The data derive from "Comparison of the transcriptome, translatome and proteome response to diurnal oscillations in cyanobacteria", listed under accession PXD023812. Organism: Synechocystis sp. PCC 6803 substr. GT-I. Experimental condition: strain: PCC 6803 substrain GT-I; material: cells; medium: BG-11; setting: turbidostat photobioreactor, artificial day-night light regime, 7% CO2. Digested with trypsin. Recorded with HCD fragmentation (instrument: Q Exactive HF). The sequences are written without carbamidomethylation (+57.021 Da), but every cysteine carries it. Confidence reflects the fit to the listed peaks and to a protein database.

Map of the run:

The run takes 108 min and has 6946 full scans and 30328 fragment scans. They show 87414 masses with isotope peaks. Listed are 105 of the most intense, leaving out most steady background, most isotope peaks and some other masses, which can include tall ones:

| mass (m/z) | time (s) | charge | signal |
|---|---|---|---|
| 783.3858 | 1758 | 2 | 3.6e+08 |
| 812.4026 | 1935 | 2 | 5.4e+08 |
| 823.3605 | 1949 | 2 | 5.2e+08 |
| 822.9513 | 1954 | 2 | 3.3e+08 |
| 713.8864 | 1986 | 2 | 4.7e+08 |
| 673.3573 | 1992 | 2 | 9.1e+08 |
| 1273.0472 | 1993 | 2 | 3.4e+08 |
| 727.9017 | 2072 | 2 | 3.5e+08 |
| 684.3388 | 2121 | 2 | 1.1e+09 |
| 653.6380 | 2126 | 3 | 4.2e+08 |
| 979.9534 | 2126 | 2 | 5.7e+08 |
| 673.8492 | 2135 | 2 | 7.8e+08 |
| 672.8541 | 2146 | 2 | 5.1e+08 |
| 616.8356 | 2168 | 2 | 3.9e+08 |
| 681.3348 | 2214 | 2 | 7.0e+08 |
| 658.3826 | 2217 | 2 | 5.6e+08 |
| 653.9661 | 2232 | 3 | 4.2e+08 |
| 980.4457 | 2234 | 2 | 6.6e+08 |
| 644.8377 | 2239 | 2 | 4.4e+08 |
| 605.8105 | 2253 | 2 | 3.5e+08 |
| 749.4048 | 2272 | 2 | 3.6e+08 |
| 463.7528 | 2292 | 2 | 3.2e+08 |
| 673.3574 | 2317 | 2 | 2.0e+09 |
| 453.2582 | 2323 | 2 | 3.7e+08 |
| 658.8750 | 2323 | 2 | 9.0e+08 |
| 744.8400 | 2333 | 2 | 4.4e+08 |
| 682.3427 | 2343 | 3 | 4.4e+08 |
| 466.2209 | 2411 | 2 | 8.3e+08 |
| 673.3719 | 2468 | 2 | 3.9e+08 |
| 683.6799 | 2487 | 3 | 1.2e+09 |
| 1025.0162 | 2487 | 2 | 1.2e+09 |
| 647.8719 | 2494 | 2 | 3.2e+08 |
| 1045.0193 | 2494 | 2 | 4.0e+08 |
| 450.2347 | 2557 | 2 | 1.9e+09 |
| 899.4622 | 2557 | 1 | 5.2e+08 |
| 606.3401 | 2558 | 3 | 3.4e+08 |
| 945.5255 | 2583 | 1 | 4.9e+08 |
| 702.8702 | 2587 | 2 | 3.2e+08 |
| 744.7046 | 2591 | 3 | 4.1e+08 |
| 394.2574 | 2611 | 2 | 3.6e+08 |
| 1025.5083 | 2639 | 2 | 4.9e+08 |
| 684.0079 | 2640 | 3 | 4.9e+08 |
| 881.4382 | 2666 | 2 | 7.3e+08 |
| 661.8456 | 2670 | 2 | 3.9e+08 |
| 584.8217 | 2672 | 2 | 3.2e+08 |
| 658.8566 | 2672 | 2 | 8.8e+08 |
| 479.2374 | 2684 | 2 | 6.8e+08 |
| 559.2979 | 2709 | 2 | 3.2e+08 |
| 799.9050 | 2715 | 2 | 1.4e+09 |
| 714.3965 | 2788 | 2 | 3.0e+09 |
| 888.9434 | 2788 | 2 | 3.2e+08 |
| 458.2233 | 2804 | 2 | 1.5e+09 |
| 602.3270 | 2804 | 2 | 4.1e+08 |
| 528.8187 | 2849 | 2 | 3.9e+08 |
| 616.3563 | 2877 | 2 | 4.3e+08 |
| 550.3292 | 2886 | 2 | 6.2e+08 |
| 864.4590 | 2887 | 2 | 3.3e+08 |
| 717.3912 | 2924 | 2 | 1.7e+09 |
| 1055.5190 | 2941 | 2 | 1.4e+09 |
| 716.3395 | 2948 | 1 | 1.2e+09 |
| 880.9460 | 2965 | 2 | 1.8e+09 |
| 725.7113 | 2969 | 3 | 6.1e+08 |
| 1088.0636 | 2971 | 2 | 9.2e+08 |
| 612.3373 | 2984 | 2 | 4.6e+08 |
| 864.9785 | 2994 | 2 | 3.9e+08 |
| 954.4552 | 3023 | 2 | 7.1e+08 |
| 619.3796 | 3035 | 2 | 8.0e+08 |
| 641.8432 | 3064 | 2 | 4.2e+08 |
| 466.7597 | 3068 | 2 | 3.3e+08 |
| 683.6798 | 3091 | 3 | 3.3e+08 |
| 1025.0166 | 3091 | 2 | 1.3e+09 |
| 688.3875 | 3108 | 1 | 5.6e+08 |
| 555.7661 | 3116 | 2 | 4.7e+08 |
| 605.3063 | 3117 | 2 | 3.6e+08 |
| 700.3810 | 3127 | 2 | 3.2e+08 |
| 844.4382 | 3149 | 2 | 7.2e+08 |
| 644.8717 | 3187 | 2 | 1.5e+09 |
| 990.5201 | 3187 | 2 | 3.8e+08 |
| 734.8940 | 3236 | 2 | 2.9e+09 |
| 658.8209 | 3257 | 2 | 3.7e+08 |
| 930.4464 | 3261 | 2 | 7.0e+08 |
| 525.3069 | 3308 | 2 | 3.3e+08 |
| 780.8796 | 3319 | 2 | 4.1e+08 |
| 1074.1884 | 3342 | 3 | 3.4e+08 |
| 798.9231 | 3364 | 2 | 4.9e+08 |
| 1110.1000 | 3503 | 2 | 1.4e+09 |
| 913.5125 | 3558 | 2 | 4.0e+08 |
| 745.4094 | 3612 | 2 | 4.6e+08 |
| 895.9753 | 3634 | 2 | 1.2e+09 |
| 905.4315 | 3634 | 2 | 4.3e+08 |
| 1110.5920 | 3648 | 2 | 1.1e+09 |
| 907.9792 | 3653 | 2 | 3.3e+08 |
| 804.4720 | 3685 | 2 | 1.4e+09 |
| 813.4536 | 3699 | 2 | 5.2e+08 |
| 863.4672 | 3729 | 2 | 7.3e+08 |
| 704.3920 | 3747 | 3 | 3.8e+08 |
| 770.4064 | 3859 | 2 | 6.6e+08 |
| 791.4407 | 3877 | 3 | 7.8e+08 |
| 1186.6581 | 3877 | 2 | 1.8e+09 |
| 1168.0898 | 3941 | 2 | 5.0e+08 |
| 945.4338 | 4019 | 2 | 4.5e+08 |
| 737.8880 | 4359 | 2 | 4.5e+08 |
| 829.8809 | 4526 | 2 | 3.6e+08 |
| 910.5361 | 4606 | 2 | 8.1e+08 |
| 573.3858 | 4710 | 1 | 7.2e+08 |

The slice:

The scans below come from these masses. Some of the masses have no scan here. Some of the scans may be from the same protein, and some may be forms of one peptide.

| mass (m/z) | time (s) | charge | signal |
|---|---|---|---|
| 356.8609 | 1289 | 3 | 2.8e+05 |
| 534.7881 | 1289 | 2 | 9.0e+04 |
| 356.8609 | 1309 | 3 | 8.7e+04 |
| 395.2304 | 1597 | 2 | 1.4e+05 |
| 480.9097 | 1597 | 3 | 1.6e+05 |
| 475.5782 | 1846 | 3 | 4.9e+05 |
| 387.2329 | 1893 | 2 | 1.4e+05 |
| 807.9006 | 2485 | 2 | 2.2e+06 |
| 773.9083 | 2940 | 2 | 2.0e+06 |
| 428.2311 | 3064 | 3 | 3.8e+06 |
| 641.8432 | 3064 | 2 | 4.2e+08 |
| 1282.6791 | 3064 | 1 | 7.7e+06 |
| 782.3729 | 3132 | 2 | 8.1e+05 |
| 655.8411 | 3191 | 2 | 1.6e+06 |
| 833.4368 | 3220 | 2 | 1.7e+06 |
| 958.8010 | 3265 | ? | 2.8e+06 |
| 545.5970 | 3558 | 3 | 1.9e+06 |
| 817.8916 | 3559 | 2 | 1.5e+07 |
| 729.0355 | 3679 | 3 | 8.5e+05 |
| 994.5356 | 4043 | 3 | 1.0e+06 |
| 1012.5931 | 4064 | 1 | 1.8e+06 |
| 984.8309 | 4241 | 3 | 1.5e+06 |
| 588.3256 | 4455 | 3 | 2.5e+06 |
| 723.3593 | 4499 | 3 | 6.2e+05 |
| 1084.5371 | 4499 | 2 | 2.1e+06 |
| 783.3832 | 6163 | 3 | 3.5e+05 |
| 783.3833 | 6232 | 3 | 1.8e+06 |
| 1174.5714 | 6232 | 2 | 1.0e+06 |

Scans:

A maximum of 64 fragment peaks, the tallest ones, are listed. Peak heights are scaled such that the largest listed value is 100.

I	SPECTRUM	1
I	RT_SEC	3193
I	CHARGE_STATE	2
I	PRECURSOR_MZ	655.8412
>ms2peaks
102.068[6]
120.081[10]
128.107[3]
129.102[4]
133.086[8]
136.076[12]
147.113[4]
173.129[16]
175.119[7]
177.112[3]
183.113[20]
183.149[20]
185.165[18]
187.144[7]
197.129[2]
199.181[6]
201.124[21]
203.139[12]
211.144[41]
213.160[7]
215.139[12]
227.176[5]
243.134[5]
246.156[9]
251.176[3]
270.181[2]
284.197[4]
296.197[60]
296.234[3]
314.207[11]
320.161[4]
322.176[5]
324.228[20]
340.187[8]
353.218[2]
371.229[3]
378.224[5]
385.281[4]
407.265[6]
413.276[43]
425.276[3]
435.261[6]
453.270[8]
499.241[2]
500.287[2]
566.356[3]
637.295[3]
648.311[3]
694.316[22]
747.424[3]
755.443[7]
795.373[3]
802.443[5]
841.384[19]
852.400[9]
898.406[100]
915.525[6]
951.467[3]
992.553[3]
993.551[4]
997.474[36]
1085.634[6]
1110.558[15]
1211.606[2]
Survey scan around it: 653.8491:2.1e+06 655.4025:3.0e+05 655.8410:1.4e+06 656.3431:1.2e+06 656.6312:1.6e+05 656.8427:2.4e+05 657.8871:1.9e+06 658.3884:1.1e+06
Rank 1: VTLVGFGS[Formyl]FEAR
Confidence: 85%
Lower-ranked matches: n/a
Explained peaks: 120.08 imm F; 173.13 a2; 175.12 y1; 183.11 b2-H2O; 185.17 int(LV-CO); 187.14 int(TL-CO); 197.13 int(TL-H2O); 201.12 b2; 213.16 int(LV); 215.14 int(TL); 246.16 y2; 270.18 int(LVG); 296.20 b3-H2O; 314.21 b3; 371.23 int(TLVG); 385.28 a4; 413.28 b4; 499.24 y9(2+); 637.30 y5; 694.32 y6; 841.38 y7; 898.41 y8; 997.47 y9; 1110.56 y10; 1211.61 y11

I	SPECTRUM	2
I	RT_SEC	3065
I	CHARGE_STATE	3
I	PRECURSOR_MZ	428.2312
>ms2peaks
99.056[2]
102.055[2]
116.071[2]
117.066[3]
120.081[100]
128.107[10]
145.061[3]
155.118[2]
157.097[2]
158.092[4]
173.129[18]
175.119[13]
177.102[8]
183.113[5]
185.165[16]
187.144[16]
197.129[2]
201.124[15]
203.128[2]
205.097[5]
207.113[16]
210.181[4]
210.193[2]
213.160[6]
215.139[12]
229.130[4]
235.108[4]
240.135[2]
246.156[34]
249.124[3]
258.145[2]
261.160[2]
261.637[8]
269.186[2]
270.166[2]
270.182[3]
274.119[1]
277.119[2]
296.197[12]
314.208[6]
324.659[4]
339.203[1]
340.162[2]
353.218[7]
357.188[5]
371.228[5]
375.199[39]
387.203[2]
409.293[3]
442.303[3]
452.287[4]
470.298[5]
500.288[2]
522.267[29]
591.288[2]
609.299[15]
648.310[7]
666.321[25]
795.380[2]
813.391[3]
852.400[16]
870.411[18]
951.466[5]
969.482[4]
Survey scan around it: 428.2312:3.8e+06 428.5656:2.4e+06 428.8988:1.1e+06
Relative to scan 1, the neutral mass is about 28.00 Da lighter. The peaks in common include scan 1's b2, b3, y1 and y2. Shifted by that mass: that scan's y5 to 609.30, y6 to 666.32, y7 to 813.39, y8 to 870.41, y9 to 969.48.
Rank 1: VTLVGFGSFEAR
Confidence: 99%
Lower-ranked matches: n/a
Explained peaks: 102.06 imm E; 117.07 int(GS-CO); 120.08 imm F; 145.06 int(GS); 157.10 int(VG); 158.09 y1-NH3; 173.13 a2; 175.12 y1; 177.10 int(GF-CO); 183.11 b2-H2O; 185.17 int(LV-CO); 187.14 int(TL-CO); 197.13 int(TL-H2O); 201.12 b2; 205.10 int(GF); 207.11 int(SF-CO); 213.16 int(LV); 215.14 int(TL); 229.13 y2-NH3; 235.11 int(SF); 246.16 y2; 249.12 int(FE-CO); 261.64 y4(2+); 270.18 int(LVG); 277.12 int(FE); 296.20 b3-H2O; 314.21 b3; 324.66 y6-H2O(2+); 357.19 y3-H2O; 371.23 int(TLVG); 375.20 y3; 442.30 a5; 452.29 b5-H2O; 470.30 b5; 522.27 y4; 591.29 y5-H2O; 609.30 y5; 648.31 y6-H2O; 666.32 y6; 795.38 y7-H2O; 813.39 y7; 852.40 y8-H2O; 870.41 y8; 951.47 y9-H2O; 969.48 y9

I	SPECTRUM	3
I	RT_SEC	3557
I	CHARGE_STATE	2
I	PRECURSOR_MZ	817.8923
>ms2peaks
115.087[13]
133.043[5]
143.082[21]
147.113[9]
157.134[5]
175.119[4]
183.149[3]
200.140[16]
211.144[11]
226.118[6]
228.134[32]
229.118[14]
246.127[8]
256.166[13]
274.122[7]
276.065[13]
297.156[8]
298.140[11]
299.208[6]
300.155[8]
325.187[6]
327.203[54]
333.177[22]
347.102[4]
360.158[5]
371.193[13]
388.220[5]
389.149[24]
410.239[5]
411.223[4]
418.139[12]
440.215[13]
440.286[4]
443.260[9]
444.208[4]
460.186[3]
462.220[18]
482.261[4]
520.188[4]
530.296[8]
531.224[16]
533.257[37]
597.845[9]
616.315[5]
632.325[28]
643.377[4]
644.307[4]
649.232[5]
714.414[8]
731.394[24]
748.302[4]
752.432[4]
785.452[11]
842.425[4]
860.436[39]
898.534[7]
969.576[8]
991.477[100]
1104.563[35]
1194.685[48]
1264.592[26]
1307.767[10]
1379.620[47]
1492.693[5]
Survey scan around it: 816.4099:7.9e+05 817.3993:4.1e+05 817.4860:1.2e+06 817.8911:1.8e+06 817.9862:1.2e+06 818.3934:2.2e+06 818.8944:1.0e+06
Rank 1: AAIDCIMEVVAEGEK
Confidence: 99%
Lower-ranked matches: n/a
Explained peaks: 115.09 a2; 133.04 imm C(cam); 143.08 b2; 147.11 y1; 229.12 int(ID); 246.13 int(CI-CO); 256.17 b3; 274.12 int(CI); 276.07 int(DC); 300.16 int(AID); 333.18 y3; 360.16 int(MEV); 371.19 b4; 389.15 int(IDC); 444.21 y4-H2O; 460.19 int(AIDC); 462.22 y4; 520.19 int(DCIM); 531.22 b5; 533.26 y5; 616.32 a6; 632.33 y6; 644.31 b6; 731.39 y7; 842.43 y8-H2O; 860.44 y8; 991.48 y9; 1104.56 y10; 1264.59 y11; 1379.62 y12; 1492.69 y13

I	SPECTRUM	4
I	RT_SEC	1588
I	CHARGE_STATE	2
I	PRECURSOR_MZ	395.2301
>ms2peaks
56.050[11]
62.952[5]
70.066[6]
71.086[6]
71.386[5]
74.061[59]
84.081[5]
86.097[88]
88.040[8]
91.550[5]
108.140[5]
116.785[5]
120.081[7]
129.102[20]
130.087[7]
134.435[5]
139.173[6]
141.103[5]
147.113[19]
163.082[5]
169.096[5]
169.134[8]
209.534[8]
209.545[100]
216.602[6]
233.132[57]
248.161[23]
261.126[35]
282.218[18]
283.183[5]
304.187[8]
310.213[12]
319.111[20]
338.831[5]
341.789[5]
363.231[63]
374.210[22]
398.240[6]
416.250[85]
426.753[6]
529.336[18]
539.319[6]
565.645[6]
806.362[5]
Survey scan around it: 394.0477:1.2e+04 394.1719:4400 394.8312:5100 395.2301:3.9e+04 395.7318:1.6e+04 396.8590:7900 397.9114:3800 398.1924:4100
Rank 1: M[Oxidation]LIPATK
Confidence: 98%
Lower-ranked matches: n/a
Explained peaks: 70.07 imm P; 74.06 imm T; 84.08 imm K-NH3; 86.10 imm L/I; 129.10 y1-H2O; 130.09 y1-NH3; 141.10 int(PA-CO); 147.11 y1; 169.10 int(PA); 233.13 a2; 248.16 y2; 261.13 b2; 310.21 b3-CH4SO; 363.23 p-CH4SO(2+); 374.21 b3; 398.24 y4-H2O; 416.25 y4; 529.34 y5

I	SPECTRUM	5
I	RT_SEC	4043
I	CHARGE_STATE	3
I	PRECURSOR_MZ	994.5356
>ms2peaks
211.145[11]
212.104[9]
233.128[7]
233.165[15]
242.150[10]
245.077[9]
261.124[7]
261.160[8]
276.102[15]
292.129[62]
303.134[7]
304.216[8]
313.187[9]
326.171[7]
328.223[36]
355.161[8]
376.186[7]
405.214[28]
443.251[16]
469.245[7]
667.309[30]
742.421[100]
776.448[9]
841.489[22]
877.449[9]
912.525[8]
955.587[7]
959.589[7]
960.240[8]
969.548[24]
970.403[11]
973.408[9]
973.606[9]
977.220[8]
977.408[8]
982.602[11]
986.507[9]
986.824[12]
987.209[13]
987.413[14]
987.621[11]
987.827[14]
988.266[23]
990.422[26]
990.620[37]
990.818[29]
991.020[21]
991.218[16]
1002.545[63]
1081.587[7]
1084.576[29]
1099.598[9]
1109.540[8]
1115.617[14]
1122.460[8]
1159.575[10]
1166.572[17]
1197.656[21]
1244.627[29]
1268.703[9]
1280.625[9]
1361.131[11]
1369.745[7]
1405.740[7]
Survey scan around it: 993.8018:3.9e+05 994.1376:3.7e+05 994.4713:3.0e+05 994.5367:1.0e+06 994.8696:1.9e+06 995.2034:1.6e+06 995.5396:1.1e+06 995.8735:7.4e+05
Rank 1: ATELGLTTQAIGQTVQTALDGAVPTQLQR
Confidence: 90%
Lower-ranked matches: n/a
Explained peaks: 242.15 int(AIG); 313.19 int(QAI); 742.42 y6; 841.49 y7; 912.53 y8; 969.55 y9; 986.51 b10; 1081.59 b11-H2O; 1084.58 y10; 1099.60 b11; 1197.66 y11; 1268.70 y12; 1369.75 y13

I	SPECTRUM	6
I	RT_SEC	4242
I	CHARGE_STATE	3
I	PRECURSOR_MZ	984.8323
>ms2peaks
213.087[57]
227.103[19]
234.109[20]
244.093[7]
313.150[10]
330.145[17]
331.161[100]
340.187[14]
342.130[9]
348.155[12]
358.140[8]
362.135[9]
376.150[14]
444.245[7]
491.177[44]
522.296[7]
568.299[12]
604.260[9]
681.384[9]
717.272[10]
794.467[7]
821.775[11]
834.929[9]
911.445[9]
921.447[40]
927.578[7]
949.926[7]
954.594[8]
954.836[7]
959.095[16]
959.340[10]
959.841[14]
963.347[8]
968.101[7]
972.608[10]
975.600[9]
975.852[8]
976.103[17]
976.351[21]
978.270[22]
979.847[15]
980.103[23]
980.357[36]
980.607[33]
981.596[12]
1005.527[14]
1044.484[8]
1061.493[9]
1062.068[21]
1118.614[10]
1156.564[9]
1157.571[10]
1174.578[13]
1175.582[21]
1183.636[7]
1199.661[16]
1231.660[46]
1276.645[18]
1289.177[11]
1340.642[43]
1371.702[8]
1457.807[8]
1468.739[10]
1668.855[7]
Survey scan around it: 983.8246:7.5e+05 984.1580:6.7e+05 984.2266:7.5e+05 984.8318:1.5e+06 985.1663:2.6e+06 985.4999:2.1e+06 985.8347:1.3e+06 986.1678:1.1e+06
Rank 1: [Delta:H(2)C(2)]-EGYDPEIIDLISLKPFDM[Oxidation]ETISASVK
Confidence: 40%
Lower-ranked matches: n/a
Explained peaks: 213.09 b2; 340.19 int(PEI); 342.13 int(DPE); 348.16 a3; 358.14 b3-H2O; 376.15 b3; 491.18 b4; 568.30 int(PEIID); 681.38 int(PEIIDL); 717.27 b6; 834.93 y15(2+); 1005.53 y18(2+); 1062.07 y19(2+); 1118.61 y20(2+); 1199.66 y22-CH4SO(2+); 1231.66 y22(2+); 1276.65 y12-CH4SO; 1289.18 y23(2+); 1340.64 y12; 1468.74 y13; 1668.86 y15

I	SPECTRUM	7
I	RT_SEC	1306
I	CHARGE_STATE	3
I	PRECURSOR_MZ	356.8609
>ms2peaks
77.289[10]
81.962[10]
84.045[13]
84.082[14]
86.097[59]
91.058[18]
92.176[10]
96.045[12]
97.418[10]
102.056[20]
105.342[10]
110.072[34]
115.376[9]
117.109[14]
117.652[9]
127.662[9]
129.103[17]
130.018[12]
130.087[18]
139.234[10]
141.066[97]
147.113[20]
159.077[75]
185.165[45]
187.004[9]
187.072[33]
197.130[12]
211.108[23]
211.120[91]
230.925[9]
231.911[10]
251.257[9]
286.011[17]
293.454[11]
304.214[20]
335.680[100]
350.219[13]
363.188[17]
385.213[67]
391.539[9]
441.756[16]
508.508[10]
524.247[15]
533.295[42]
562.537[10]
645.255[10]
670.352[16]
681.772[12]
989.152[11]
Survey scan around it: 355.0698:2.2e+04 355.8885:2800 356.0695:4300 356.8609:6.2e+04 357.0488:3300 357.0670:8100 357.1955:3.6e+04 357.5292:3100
Rank 1: GELVHAVTDK
Confidence: 99%
Lower-ranked matches: n/a
Explained peaks: 84.05 imm E-H2O; 84.08 imm K-NH3; 86.10 imm L/I; 102.06 imm E; 110.07 imm H; 129.10 y1-H2O; 130.09 y1-NH3; 147.11 y1; 159.08 a2; 187.07 b2; 335.68 y6(2+); 350.22 int(LVH); 363.19 y3; 385.21 y7(2+); 441.76 y8(2+); 533.30 y5; 670.35 y6

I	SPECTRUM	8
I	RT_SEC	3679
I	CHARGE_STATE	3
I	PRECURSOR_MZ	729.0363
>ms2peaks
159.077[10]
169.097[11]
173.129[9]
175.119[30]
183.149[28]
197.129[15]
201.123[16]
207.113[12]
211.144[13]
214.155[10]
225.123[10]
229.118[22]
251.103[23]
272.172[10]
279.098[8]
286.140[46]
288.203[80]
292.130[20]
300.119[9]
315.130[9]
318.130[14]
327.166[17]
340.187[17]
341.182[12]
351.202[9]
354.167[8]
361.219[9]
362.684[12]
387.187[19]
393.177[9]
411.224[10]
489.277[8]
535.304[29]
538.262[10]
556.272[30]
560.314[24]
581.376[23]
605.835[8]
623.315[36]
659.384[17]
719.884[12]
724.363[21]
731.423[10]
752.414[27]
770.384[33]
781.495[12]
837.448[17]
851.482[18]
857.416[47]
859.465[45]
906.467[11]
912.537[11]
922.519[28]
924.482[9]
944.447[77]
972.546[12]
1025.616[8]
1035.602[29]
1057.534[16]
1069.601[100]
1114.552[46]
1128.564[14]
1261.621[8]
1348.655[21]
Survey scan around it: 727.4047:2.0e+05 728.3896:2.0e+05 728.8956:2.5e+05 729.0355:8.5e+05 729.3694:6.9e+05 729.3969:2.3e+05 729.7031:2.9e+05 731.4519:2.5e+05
Rank 1: QIEGQPAISFGLSSFGYDIR
Confidence: 99%
Lower-ranked matches: n/a
Explained peaks: 175.12 y1; 214.16 a2; 225.12 b2-NH3; 288.20 y2; 292.13 int(SFG); 315.13 int(EGQ); 354.17 b3-NH3; 538.26 b5-H2O; 556.27 b5; 623.32 y5; 724.36 b7; 770.38 y6; 837.45 b8; 857.42 y7; 906.47 b9-H2O; 924.48 b9; 944.45 y8; 1057.53 y9; 1114.55 y10; 1128.56 b11; 1261.62 y11; 1348.66 y12

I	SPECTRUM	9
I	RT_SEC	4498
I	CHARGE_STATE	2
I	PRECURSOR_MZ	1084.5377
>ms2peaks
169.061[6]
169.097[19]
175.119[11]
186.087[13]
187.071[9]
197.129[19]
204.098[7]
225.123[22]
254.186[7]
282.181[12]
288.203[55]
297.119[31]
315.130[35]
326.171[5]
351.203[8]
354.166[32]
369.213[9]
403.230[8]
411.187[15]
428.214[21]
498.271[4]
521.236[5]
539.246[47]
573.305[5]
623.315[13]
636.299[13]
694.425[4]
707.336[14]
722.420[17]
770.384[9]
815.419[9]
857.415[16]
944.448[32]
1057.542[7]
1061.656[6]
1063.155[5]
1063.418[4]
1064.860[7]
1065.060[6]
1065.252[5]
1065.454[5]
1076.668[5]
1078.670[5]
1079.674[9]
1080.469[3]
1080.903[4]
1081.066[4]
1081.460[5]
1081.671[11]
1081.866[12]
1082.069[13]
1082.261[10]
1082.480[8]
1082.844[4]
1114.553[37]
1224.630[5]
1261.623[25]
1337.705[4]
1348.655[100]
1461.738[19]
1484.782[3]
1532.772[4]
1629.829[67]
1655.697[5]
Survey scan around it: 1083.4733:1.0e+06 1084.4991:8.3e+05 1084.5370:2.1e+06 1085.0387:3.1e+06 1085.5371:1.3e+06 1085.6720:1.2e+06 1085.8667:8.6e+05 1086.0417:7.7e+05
Relative to scan 8, the neutral mass is about 17.03 Da lighter. The peaks in common include scan 8's y2, y5, y6, y7, y8, y10, y11 and y12. Moved by the same mass: scan 8's b5 to 539.25, b7 to 707.34.
Rank 1: [Gln->pyro-Glu]-QIEGQPAISFGLSSFGYDIR
Confidence: 99%
Lower-ranked matches: n/a
Explained peaks: 169.06 int(EG-H2O); 169.10 int(PA); 175.12 y1; 186.09 int(GQ); 187.07 int(EG); 197.13 a2; 225.12 b2; 282.18 int(PAI); 288.20 y2; 297.12 int(EGQ-H2O); 315.13 int(EGQ); 326.17 a3; 354.17 b3; 369.21 int(PAIS); 403.23 y3; 411.19 b4; 428.21 int(IEGQ); 521.24 b5-H2O; 539.25 b5; 573.31 int(PAISFG); 623.32 y5; 636.30 b6; 707.34 b7; 770.38 y6; 815.42 y15(2+); 857.42 y7; 944.45 y8; 1114.55 y10; 1224.63 b12; 1261.62 y11; 1348.66 y12; 1461.74 y13; 1532.77 y14; 1629.83 y15

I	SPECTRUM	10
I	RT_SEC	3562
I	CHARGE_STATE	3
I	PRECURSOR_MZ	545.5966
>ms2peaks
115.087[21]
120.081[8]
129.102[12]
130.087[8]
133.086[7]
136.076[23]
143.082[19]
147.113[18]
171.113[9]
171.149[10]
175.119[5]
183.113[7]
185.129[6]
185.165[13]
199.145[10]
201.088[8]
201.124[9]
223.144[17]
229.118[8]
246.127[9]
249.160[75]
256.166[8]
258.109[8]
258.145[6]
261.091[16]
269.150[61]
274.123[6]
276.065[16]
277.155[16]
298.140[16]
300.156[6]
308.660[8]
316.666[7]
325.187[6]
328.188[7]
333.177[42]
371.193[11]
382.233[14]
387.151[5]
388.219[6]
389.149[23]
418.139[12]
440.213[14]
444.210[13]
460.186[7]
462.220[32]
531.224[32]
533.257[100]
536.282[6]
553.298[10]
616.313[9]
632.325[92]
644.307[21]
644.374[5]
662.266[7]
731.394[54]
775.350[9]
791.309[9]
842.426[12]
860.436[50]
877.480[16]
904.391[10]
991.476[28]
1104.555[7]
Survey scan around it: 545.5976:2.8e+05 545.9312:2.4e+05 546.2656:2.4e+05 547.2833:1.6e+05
The same neutral mass as scan 3, at another charge and at about the same time. Recurring here: that scan's y3, y4, y5, y6, y7, y8, y9 and y10.
Rank 1: AAIDCIMEVVAEGEK
Confidence: 99%
Lower-ranked matches: n/a
Explained peaks: 115.09 a2; 129.10 y1-H2O; 130.09 y1-NH3; 143.08 b2; 147.11 y1; 171.11 int(VA); 171.15 int(VV-CO); 185.13 int(AI); 199.15 int(VV); 201.09 int(AE); 201.12 int(ID-CO); 229.12 int(ID); 246.13 int(CI-CO); 256.17 b3; 258.11 int(AEG); 258.15 y2-H2O; 261.09 int(ME); 274.12 int(CI); 276.07 int(DC); 300.16 int(AID); 316.67 y6(2+); 328.19 int(EVV); 333.18 y3; 371.19 b4; 387.15 int(AEGE); 389.15 int(IDC); 444.21 y4-H2O; 460.19 int(AIDC); 462.22 y4; 531.22 b5; 533.26 y5; 616.31 a6; 632.33 y6; 644.31 b6; 731.39 y7; 775.35 b7; 842.43 y8-H2O; 860.44 y8; 904.39 b8; 991.48 y9; 1104.56 y10

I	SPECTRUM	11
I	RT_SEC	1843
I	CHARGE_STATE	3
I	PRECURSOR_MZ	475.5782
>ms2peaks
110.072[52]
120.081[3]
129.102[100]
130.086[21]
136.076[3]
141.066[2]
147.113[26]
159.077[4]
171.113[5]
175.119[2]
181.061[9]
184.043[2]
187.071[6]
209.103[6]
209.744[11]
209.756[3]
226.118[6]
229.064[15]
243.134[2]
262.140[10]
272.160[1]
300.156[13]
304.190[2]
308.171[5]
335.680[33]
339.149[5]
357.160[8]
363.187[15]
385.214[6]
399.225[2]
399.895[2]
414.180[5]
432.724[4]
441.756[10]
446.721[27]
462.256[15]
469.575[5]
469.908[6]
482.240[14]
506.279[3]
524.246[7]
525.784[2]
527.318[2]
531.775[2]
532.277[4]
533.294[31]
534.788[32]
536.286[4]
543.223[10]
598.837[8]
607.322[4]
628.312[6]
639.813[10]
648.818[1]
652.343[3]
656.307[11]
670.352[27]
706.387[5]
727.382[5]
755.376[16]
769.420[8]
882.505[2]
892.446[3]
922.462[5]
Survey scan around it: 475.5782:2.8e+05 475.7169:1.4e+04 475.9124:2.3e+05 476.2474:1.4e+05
Compared with scan 7, the neutral mass is about 356.15 Da heavier. Recurring here: that scan's y1, y3, y5, y6, y6(2+), y7(2+) and y8(2+). Moved by the same mass: that scan's b2 to 543.22 (b5 here).
Rank 1: MN[Ammonia-loss]KGELVHAVTDK
Confidence: 70%
Lower-ranked matches: n/a
Explained peaks: 110.07 imm H; 129.10 y1-H2O; 130.09 y1-NH3; 147.11 y1; 159.08 int(GE-CO); 171.11 int(AV); 187.07 int(GE); 209.10 int(HA); 226.12 int(N[Ammonia-loss]K); 229.06 b2; 243.13 int(EL); 262.14 y2; 272.16 int(AVT); 300.16 int(GEL); 308.17 int(VHA); 335.68 y6(2+); 339.15 b3-H2O; 357.16 b3; 363.19 y3; 385.21 y7(2+); 399.23 int(GELV); 414.18 b4; 441.76 y8(2+); 446.72 b8(2+); 462.26 y4; 469.58 p-H2O(3+); 469.91 p-NH3(3+); 482.24 b9(2+); 506.28 y9(2+); 525.78 y10-H2O(2+); 531.78 b10(2+); 533.29 y5; 534.79 y10(2+); 543.22 b5; 598.84 y11(2+); 628.31 a6; 639.81 b12(2+); 652.34 y6-H2O; 656.31 b6; 670.35 y6; 727.38 a7; 755.38 b7; 769.42 y7; 882.51 y8

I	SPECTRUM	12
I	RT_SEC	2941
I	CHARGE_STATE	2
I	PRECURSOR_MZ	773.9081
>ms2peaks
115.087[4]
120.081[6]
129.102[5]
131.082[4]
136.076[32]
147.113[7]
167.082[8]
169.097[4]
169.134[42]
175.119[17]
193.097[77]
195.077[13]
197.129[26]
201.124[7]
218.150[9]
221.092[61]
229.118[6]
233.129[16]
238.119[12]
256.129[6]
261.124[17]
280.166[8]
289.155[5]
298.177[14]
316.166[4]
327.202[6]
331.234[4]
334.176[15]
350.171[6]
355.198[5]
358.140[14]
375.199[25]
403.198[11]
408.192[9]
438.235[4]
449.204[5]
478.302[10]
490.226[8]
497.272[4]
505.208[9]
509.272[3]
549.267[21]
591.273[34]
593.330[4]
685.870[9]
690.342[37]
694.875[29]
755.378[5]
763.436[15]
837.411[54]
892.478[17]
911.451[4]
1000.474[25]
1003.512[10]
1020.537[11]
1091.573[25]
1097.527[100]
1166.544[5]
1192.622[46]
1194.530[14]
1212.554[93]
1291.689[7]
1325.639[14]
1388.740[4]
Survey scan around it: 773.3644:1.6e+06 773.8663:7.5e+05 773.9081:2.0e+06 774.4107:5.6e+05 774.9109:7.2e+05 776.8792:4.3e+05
Rank 1: GTPVTAQEGLDFLAK
Confidence: 99%
Lower-ranked matches: n/a
Explained peaks: 120.08 imm F; 129.10 y1-H2O; 131.08 a2; 147.11 y1; 201.12 y2-NH3; 218.15 y2; 238.12 b3-H2O; 256.13 b3; 280.17 int(TPV-H2O); 298.18 int(TPV); 327.20 a4; 331.23 y3; 355.20 b4; 438.24 b5-H2O; 478.30 y4; 497.27 int(PVTAQ); 509.27 b6-H2O; 593.33 y5; 685.87 y13-H2O(2+); 694.88 y13(2+); 763.44 y7; 892.48 y8; 1003.51 y9-NH3; 1020.54 y9; 1091.57 y10; 1192.62 y11; 1291.69 y12; 1388.74 y13

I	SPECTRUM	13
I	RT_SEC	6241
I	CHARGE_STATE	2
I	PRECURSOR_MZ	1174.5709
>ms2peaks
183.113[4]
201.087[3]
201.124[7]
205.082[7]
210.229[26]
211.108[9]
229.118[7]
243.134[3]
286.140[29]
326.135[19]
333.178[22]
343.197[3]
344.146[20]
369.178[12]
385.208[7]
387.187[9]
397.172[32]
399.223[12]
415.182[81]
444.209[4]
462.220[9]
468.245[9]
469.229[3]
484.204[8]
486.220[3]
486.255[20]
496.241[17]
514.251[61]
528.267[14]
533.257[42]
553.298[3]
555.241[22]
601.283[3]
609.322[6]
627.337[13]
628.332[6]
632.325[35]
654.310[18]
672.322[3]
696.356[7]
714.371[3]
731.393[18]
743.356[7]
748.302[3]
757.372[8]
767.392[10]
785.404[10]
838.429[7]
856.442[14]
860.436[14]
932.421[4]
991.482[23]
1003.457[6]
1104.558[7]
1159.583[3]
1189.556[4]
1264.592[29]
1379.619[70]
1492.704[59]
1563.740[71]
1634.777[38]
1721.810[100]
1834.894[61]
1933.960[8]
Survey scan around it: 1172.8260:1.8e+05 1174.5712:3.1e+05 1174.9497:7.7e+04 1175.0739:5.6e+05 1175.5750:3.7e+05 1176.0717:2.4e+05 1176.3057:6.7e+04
Compared with scan 3, this peptide measures about 713.36 Da heavier. Recurring here: scan 3's y6, y7, y8, y9, y10, y11, y12 and y13. Moved by the same mass: that scan's b2 to 856.44 (b9 here).
Rank 1: EVDAVISAAIDCIMEVVAEGEK
Confidence: 99%
Lower-ranked matches: n/a
Explained peaks: 201.09 int(AE); 201.12 a2; 211.11 b2-H2O; 229.12 b2; 286.14 int(VDA); 326.14 b3-H2O; 333.18 y3; 343.20 int(ISAA); 344.15 b3; 385.21 int(VDAV); 387.19 a4; 397.17 b4-H2O; 399.22 int(DAVI); 415.18 b4; 444.21 y4-H2O; 462.22 y4; 486.26 a5; 496.24 b5-H2O; 514.25 b5; 533.26 y5; 609.32 b6-H2O; 627.34 b6; 632.33 y6; 696.36 b7-H2O; 714.37 b7; 731.39 y7; 767.39 b8-H2O; 785.40 b8; 838.43 b9-H2O; 856.44 b9; 860.44 y8; 991.48 y9; 1104.56 y10; 1264.59 y11; 1379.62 y12; 1492.70 y13; 1563.74 y14; 1634.78 y15; 1721.81 y16; 1834.89 y17; 1933.96 y18

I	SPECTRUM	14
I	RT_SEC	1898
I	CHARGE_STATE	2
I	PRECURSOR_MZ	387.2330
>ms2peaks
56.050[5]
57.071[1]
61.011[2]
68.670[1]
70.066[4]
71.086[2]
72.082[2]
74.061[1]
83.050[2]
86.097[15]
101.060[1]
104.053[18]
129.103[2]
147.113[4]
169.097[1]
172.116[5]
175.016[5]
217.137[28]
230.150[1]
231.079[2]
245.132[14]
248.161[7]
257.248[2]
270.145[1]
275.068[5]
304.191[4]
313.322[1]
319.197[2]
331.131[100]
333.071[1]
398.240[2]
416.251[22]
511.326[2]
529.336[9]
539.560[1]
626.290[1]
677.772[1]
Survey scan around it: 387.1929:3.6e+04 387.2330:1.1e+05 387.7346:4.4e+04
Relative to scan 4, the neutral mass is about 15.99 Da lighter. Shared peaks include that scan's y1, y2, y4 and y5. Shifted by that mass: that scan's b2 to 245.13.
Rank 1: MLIPATK
Confidence: 99%
Lower-ranked matches: n/a
Explained peaks: 70.07 imm P; 74.06 imm T; 86.10 imm L/I; 104.05 imm M; 129.10 y1-H2O; 147.11 y1; 169.10 int(PA); 217.14 a2; 230.15 y2-H2O; 245.13 b2; 248.16 y2; 270.15 int(PAT); 319.20 y3; 398.24 y4-H2O; 416.25 y4; 511.33 y5-H2O; 529.34 y5

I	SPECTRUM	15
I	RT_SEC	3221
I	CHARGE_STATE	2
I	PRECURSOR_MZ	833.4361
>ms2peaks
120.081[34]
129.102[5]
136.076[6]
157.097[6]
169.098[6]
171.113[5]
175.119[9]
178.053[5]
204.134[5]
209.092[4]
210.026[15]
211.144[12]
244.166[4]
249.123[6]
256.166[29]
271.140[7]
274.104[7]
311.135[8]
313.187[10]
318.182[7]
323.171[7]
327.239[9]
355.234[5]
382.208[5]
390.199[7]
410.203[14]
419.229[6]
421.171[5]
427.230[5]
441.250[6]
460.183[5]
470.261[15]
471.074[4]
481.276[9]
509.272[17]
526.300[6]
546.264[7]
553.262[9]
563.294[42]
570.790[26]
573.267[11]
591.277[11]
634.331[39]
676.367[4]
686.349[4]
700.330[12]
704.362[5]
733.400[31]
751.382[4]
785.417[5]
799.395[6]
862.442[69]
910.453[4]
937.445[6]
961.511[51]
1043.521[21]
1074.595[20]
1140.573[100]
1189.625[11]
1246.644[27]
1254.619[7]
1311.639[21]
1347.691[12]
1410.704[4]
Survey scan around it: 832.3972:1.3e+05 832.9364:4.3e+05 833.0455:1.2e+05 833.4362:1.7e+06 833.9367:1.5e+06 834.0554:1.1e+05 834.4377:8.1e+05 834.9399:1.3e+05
Rank 1: VGVVGNPPFVFYGEGK
Confidence: 99%
Lower-ranked matches: n/a
Explained peaks: 120.08 imm F; 129.10 a2; 136.08 imm Y; 157.10 b2; 204.13 y2; 256.17 b3; 271.14 int(VGN); 313.19 int(GVVG); 327.24 a4; 355.23 b4; 390.20 y4; 441.25 int(PPFV); 509.27 b6-NH3; 526.30 b6; 553.26 y5; 570.79 y10(2+); 700.33 y6; 751.38 int(PPFVFY); 799.40 y7; 1043.52 y9; 1140.57 y10; 1254.62 y11; 1311.64 y12; 1410.70 y13
Probably co-isolated: LGFTGDLVEVAPGYAR (2+, m/z 832.94): 171.11 b2; 175.12 y1; 318.18 b3; 419.23 b4; 563.29 y5; 591.28 b6; 634.33 y6; 704.36 b7; 733.40 y7; 862.44 y8; 961.51 y9; 1074.60 y10; 1189.63 y11; 1246.64 y12; 1347.69 y13

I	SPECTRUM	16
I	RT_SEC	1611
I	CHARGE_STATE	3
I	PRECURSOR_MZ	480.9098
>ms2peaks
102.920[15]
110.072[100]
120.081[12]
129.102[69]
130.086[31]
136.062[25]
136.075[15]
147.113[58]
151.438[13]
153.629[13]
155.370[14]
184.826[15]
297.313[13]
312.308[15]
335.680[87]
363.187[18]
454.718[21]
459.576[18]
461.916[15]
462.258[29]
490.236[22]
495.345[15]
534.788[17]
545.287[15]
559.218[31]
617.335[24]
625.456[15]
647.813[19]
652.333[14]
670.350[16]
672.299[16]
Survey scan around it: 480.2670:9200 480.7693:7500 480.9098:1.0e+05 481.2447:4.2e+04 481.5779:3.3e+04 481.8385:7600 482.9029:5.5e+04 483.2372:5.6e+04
Compared with scan 7, this peptide measures about 372.15 Da heavier. The peaks in common include that scan's y1, y3, y6 and y6(2+). Moved by the same mass: scan 7's b2 to 559.22 (b5 here).
Rank 1: M[Oxidation]N[Ammonia-loss]KGELVHAVTDK
Confidence: 75%
Lower-ranked matches: n/a
Explained peaks: 110.07 imm H; 129.10 y1-H2O; 130.09 y1-NH3; 147.11 y1; 335.68 y6(2+); 363.19 y3; 454.72 b8(2+); 459.58 p-CH4SO(3+); 462.26 y4; 490.24 b9(2+); 534.79 y10(2+); 559.22 b5; 647.81 b12(2+); 670.35 y6; 672.30 b6

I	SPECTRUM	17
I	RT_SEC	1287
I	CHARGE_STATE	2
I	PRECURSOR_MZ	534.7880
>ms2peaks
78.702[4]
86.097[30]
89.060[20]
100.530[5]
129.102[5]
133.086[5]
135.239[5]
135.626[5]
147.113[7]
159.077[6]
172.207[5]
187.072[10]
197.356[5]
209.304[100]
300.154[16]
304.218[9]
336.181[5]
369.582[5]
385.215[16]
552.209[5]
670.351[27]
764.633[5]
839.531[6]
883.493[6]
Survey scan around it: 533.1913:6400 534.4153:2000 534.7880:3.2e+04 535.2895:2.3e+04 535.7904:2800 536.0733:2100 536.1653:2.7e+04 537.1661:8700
The same neutral mass as scan 7, in a different charge state and at about the same time. Shared peaks include that scan's b2, y1, y6 and y7(2+).
Rank 1: GELVHAVTDK
Confidence: 90%
Lower-ranked matches: n/a
Explained peaks: 86.10 imm L/I; 129.10 y1-H2O; 147.11 y1; 159.08 a2; 187.07 b2; 300.15 b3; 385.22 y7(2+); 670.35 y6

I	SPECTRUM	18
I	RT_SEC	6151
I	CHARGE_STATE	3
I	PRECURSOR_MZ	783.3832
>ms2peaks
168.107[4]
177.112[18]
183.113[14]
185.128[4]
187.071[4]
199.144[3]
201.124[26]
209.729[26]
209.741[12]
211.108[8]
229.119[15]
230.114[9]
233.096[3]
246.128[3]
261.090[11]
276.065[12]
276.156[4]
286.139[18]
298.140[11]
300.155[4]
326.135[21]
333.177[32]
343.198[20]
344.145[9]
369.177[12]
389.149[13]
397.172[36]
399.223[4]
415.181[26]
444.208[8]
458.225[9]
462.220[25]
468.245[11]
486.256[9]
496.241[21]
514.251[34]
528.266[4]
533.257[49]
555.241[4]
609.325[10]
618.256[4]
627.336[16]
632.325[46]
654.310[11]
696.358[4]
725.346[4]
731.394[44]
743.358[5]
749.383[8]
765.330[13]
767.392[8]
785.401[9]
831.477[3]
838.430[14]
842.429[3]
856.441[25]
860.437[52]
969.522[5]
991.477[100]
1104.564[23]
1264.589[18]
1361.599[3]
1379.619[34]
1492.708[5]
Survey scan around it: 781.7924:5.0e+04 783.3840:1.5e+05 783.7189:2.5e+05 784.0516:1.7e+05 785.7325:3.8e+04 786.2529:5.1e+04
The same neutral mass as scan 13, in a different charge state. The peaks in common include that scan's y6, y7, y8, y9, y10, y11, y12 and y13.
Rank 1: EVDAVISAAIDCIMEVVAEGEK
Confidence: 99%
Lower-ranked matches: n/a
Explained peaks: 185.13 int(AI); 187.07 int(DA); 199.14 int(VV); 201.12 a2; 211.11 b2-H2O; 229.12 b2; 230.11 int(SAA); 233.10 int(ME-CO); 261.09 int(ME); 276.07 int(DC); 276.16 y2; 286.14 int(VDA); 300.16 int(AID); 326.14 b3-H2O; 333.18 y3; 343.20 int(ISAA); 344.15 b3; 389.15 int(IDC); 397.17 b4-H2O; 399.22 int(DAVI); 415.18 b4; 444.21 y4-H2O; 462.22 y4; 486.26 a5; 496.24 y9(2+); 514.25 b5; 533.26 y5; 609.33 b6-H2O; 627.34 b6; 632.33 y6; 696.36 b7-H2O; 731.39 y7; 767.39 b8-H2O; 785.40 b8; 838.43 b9-H2O; 842.43 y8-H2O; 856.44 b9; 860.44 y8; 969.52 b10; 991.48 y9; 1104.56 y10; 1264.59 y11; 1361.60 y12-H2O; 1379.62 y12; 1492.71 y13

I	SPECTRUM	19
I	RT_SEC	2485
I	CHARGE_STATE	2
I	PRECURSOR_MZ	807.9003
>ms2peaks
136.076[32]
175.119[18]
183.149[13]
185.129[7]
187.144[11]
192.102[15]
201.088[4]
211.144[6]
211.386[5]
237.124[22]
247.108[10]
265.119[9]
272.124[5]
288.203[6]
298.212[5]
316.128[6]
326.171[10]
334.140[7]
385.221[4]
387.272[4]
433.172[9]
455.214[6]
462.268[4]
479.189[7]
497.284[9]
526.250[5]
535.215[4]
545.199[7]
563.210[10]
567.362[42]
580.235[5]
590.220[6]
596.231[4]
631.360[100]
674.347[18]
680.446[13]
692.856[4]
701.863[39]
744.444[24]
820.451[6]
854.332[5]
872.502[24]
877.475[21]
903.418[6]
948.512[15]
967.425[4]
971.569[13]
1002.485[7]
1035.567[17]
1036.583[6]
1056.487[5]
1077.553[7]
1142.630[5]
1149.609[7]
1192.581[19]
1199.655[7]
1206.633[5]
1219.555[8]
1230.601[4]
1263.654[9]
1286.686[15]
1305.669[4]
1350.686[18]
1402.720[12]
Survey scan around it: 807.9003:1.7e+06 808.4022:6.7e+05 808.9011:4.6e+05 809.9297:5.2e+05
Rank 1: YTSGGNYQIPM[Oxidation]VIR
Confidence: 99%
Lower-ranked matches: n/a
Explained peaks: 136.08 imm Y; 175.12 y1; 183.15 int(IP-CO); 211.14 int(IP); 237.12 a2; 247.11 b2-H2O; 265.12 b2; 288.20 y2; 316.13 int(SGGN); 334.14 b3-H2O; 387.27 y3; 563.21 b6-NH3; 567.36 y5-CH4SO; 580.24 b6; 631.36 y5; 680.45 y6-CH4SO; 744.44 y6; 854.33 b8-NH3; 872.50 y7; 967.43 b9-NH3; 971.57 y8-CH4SO; 1035.57 y8; 1142.63 y10-CH4SO; 1149.61 y9; 1199.66 y11-CH4SO; 1206.63 y10; 1263.65 y11; 1286.69 y12-CH4SO; 1350.69 y12
Probably co-isolated: IALVYGQMNEPPGAR (2+, m/z 808.42): 185.13 b2; 298.21 b3; 497.28 y5; 1056.49 y10; 1219.56 y11

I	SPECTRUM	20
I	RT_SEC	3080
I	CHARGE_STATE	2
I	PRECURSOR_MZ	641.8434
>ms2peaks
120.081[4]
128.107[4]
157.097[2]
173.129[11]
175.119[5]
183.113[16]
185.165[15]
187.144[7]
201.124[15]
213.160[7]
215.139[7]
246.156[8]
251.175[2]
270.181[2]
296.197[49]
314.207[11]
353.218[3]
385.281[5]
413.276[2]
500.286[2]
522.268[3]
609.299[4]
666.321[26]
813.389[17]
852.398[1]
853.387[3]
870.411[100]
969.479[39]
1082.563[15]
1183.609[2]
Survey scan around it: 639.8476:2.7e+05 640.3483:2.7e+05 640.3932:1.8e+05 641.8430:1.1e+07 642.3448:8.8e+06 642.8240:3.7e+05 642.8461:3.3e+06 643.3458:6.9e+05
The same neutral mass as scan 2, at another charge and at about the same time. The peaks in common include that scan's y1, y2, y4, y5, y6, y7, y8 and y9.
Rank 1: VTLVGFGSFEAR
Confidence: 99%
Lower-ranked matches: n/a
Explained peaks: 120.08 imm F; 157.10 int(VG); 173.13 a2; 175.12 y1; 183.11 b2-H2O; 185.17 int(LV-CO); 187.14 int(TL-CO); 201.12 b2; 213.16 int(LV); 215.14 int(TL); 246.16 y2; 270.18 int(LVG); 296.20 b3-H2O; 314.21 b3; 385.28 a4; 413.28 b4; 522.27 y4; 609.30 y5; 666.32 y6; 813.39 y7; 852.40 y8-H2O; 853.39 y8-NH3; 870.41 y8; 969.48 y9; 1082.56 y10; 1183.61 y11

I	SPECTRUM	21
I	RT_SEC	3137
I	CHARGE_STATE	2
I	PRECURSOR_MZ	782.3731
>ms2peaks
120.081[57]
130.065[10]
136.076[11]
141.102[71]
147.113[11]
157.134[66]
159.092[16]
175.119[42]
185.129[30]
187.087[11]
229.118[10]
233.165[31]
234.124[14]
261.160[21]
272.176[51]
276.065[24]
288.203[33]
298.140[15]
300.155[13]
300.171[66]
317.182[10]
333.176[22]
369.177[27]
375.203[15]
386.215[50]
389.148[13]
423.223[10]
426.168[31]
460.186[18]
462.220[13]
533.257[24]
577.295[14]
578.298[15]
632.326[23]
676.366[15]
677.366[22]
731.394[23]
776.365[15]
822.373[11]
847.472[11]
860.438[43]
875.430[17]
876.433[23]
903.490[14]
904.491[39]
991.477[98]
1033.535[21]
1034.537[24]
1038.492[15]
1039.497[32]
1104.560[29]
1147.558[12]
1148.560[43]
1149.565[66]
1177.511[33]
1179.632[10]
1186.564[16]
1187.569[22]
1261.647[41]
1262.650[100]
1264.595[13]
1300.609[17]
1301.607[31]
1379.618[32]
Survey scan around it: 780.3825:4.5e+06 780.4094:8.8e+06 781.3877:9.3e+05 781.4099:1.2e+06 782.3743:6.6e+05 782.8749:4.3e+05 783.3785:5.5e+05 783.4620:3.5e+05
Against scan 10, the neutral mass is about 71.04 Da lighter. Shared peaks include scan 10's y3, y4, y5, y6, y7, y8, y9 and y10. Moved by the same mass: that scan's b3 to 185.13 (b2 here), b4 to 300.16 (b3 here), b5 to 460.19 (b4 here).
Rank 1: AIDCIMEVVAEGEK
Confidence: 99%
Lower-ranked matches: n/a
Explained peaks: 147.11 y1; 157.13 a2; 185.13 b2; 300.16 b3; 333.18 y3; 389.15 int(IDC); 460.19 b4; 462.22 y4; 533.26 y5; 632.33 y6; 731.39 y7; 860.44 y8; 991.48 y9; 1104.56 y10; 1264.60 y11; 1379.62 y12

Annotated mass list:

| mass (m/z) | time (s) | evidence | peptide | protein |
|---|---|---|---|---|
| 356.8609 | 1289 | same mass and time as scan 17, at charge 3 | GELVHAVTDK | hup |
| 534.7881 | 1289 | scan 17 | GELVHAVTDK | hup |
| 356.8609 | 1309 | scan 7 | GELVHAVTDK | hup |
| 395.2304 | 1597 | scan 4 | M[Oxidation]LIPATK | hup |
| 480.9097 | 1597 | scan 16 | M[Oxidation]N[Ammonia-loss]KGELVHAVTDK (uncertain) | hup, if the peptide is right |
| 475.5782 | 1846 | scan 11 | MN[Ammonia-loss]KGELVHAVTDK (uncertain) | hup, if the peptide is right |
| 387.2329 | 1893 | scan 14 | MLIPATK | hup |
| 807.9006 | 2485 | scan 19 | YTSGGNYQIPM[Oxidation]VIR | pdhB |
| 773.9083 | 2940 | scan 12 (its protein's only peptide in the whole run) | GTPVTAQEGLDFLAK | Slr1032 protein (P73142) (rests on one peptide) |
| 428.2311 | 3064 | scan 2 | VTLVGFGSFEAR | hup |
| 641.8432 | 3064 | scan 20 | VTLVGFGSFEAR | hup |
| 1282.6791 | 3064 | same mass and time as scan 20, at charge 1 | VTLVGFGSFEAR | hup |
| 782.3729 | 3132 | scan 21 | AIDCIMEVVAEGEK | hup |
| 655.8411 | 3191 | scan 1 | VTLVGFGS[Formyl]FEAR | hup |
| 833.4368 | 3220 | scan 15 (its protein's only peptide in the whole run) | VGVVGNPPFVFYGEGK | Slr1257 protein (P73797) (rests on one peptide) |
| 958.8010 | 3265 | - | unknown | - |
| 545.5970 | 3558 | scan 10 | AAIDCIMEVVAEGEK | hup |
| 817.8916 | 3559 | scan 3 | AAIDCIMEVVAEGEK | hup |
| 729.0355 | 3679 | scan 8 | QIEGQPAISFGLSSFGYDIR | Sll1258 protein (P74073) |
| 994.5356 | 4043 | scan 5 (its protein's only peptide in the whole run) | ATELGLTTQAIGQTVQTALDGAVPTQLQR | Cation or drug efflux system protein (P74461) (rests on one peptide) |
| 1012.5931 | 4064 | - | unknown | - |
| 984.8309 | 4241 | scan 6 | [Delta:H(2)C(2)]-EGYDPEIIDLISLKPFDM[Oxidation]ETISASVK (only a guess) | pdhB, if the peptide is right |
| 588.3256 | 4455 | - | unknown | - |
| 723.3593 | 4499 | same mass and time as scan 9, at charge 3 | [Gln->pyro-Glu]-QIEGQPAISFGLSSFGYDIR | Sll1258 protein (P74073) |
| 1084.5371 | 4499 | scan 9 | [Gln->pyro-Glu]-QIEGQPAISFGLSSFGYDIR | Sll1258 protein (P74073) |
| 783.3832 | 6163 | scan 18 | EVDAVISAAIDCIMEVVAEGEK | hup |
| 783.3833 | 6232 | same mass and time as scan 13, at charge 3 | EVDAVISAAIDCIMEVVAEGEK | hup |
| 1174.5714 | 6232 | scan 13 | EVDAVISAAIDCIMEVVAEGEK | hup |

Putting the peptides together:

- Scans 1, 2, 3, 4, 7, 10, 13, 14, 17, 18, 20 and 21: 6 peptides of DNA-binding protein HU (hup, P73418). These scans cover residues 4-13, 26-59 and 75-81 of its 100 residues. Scans 11 and 16 may belong here too.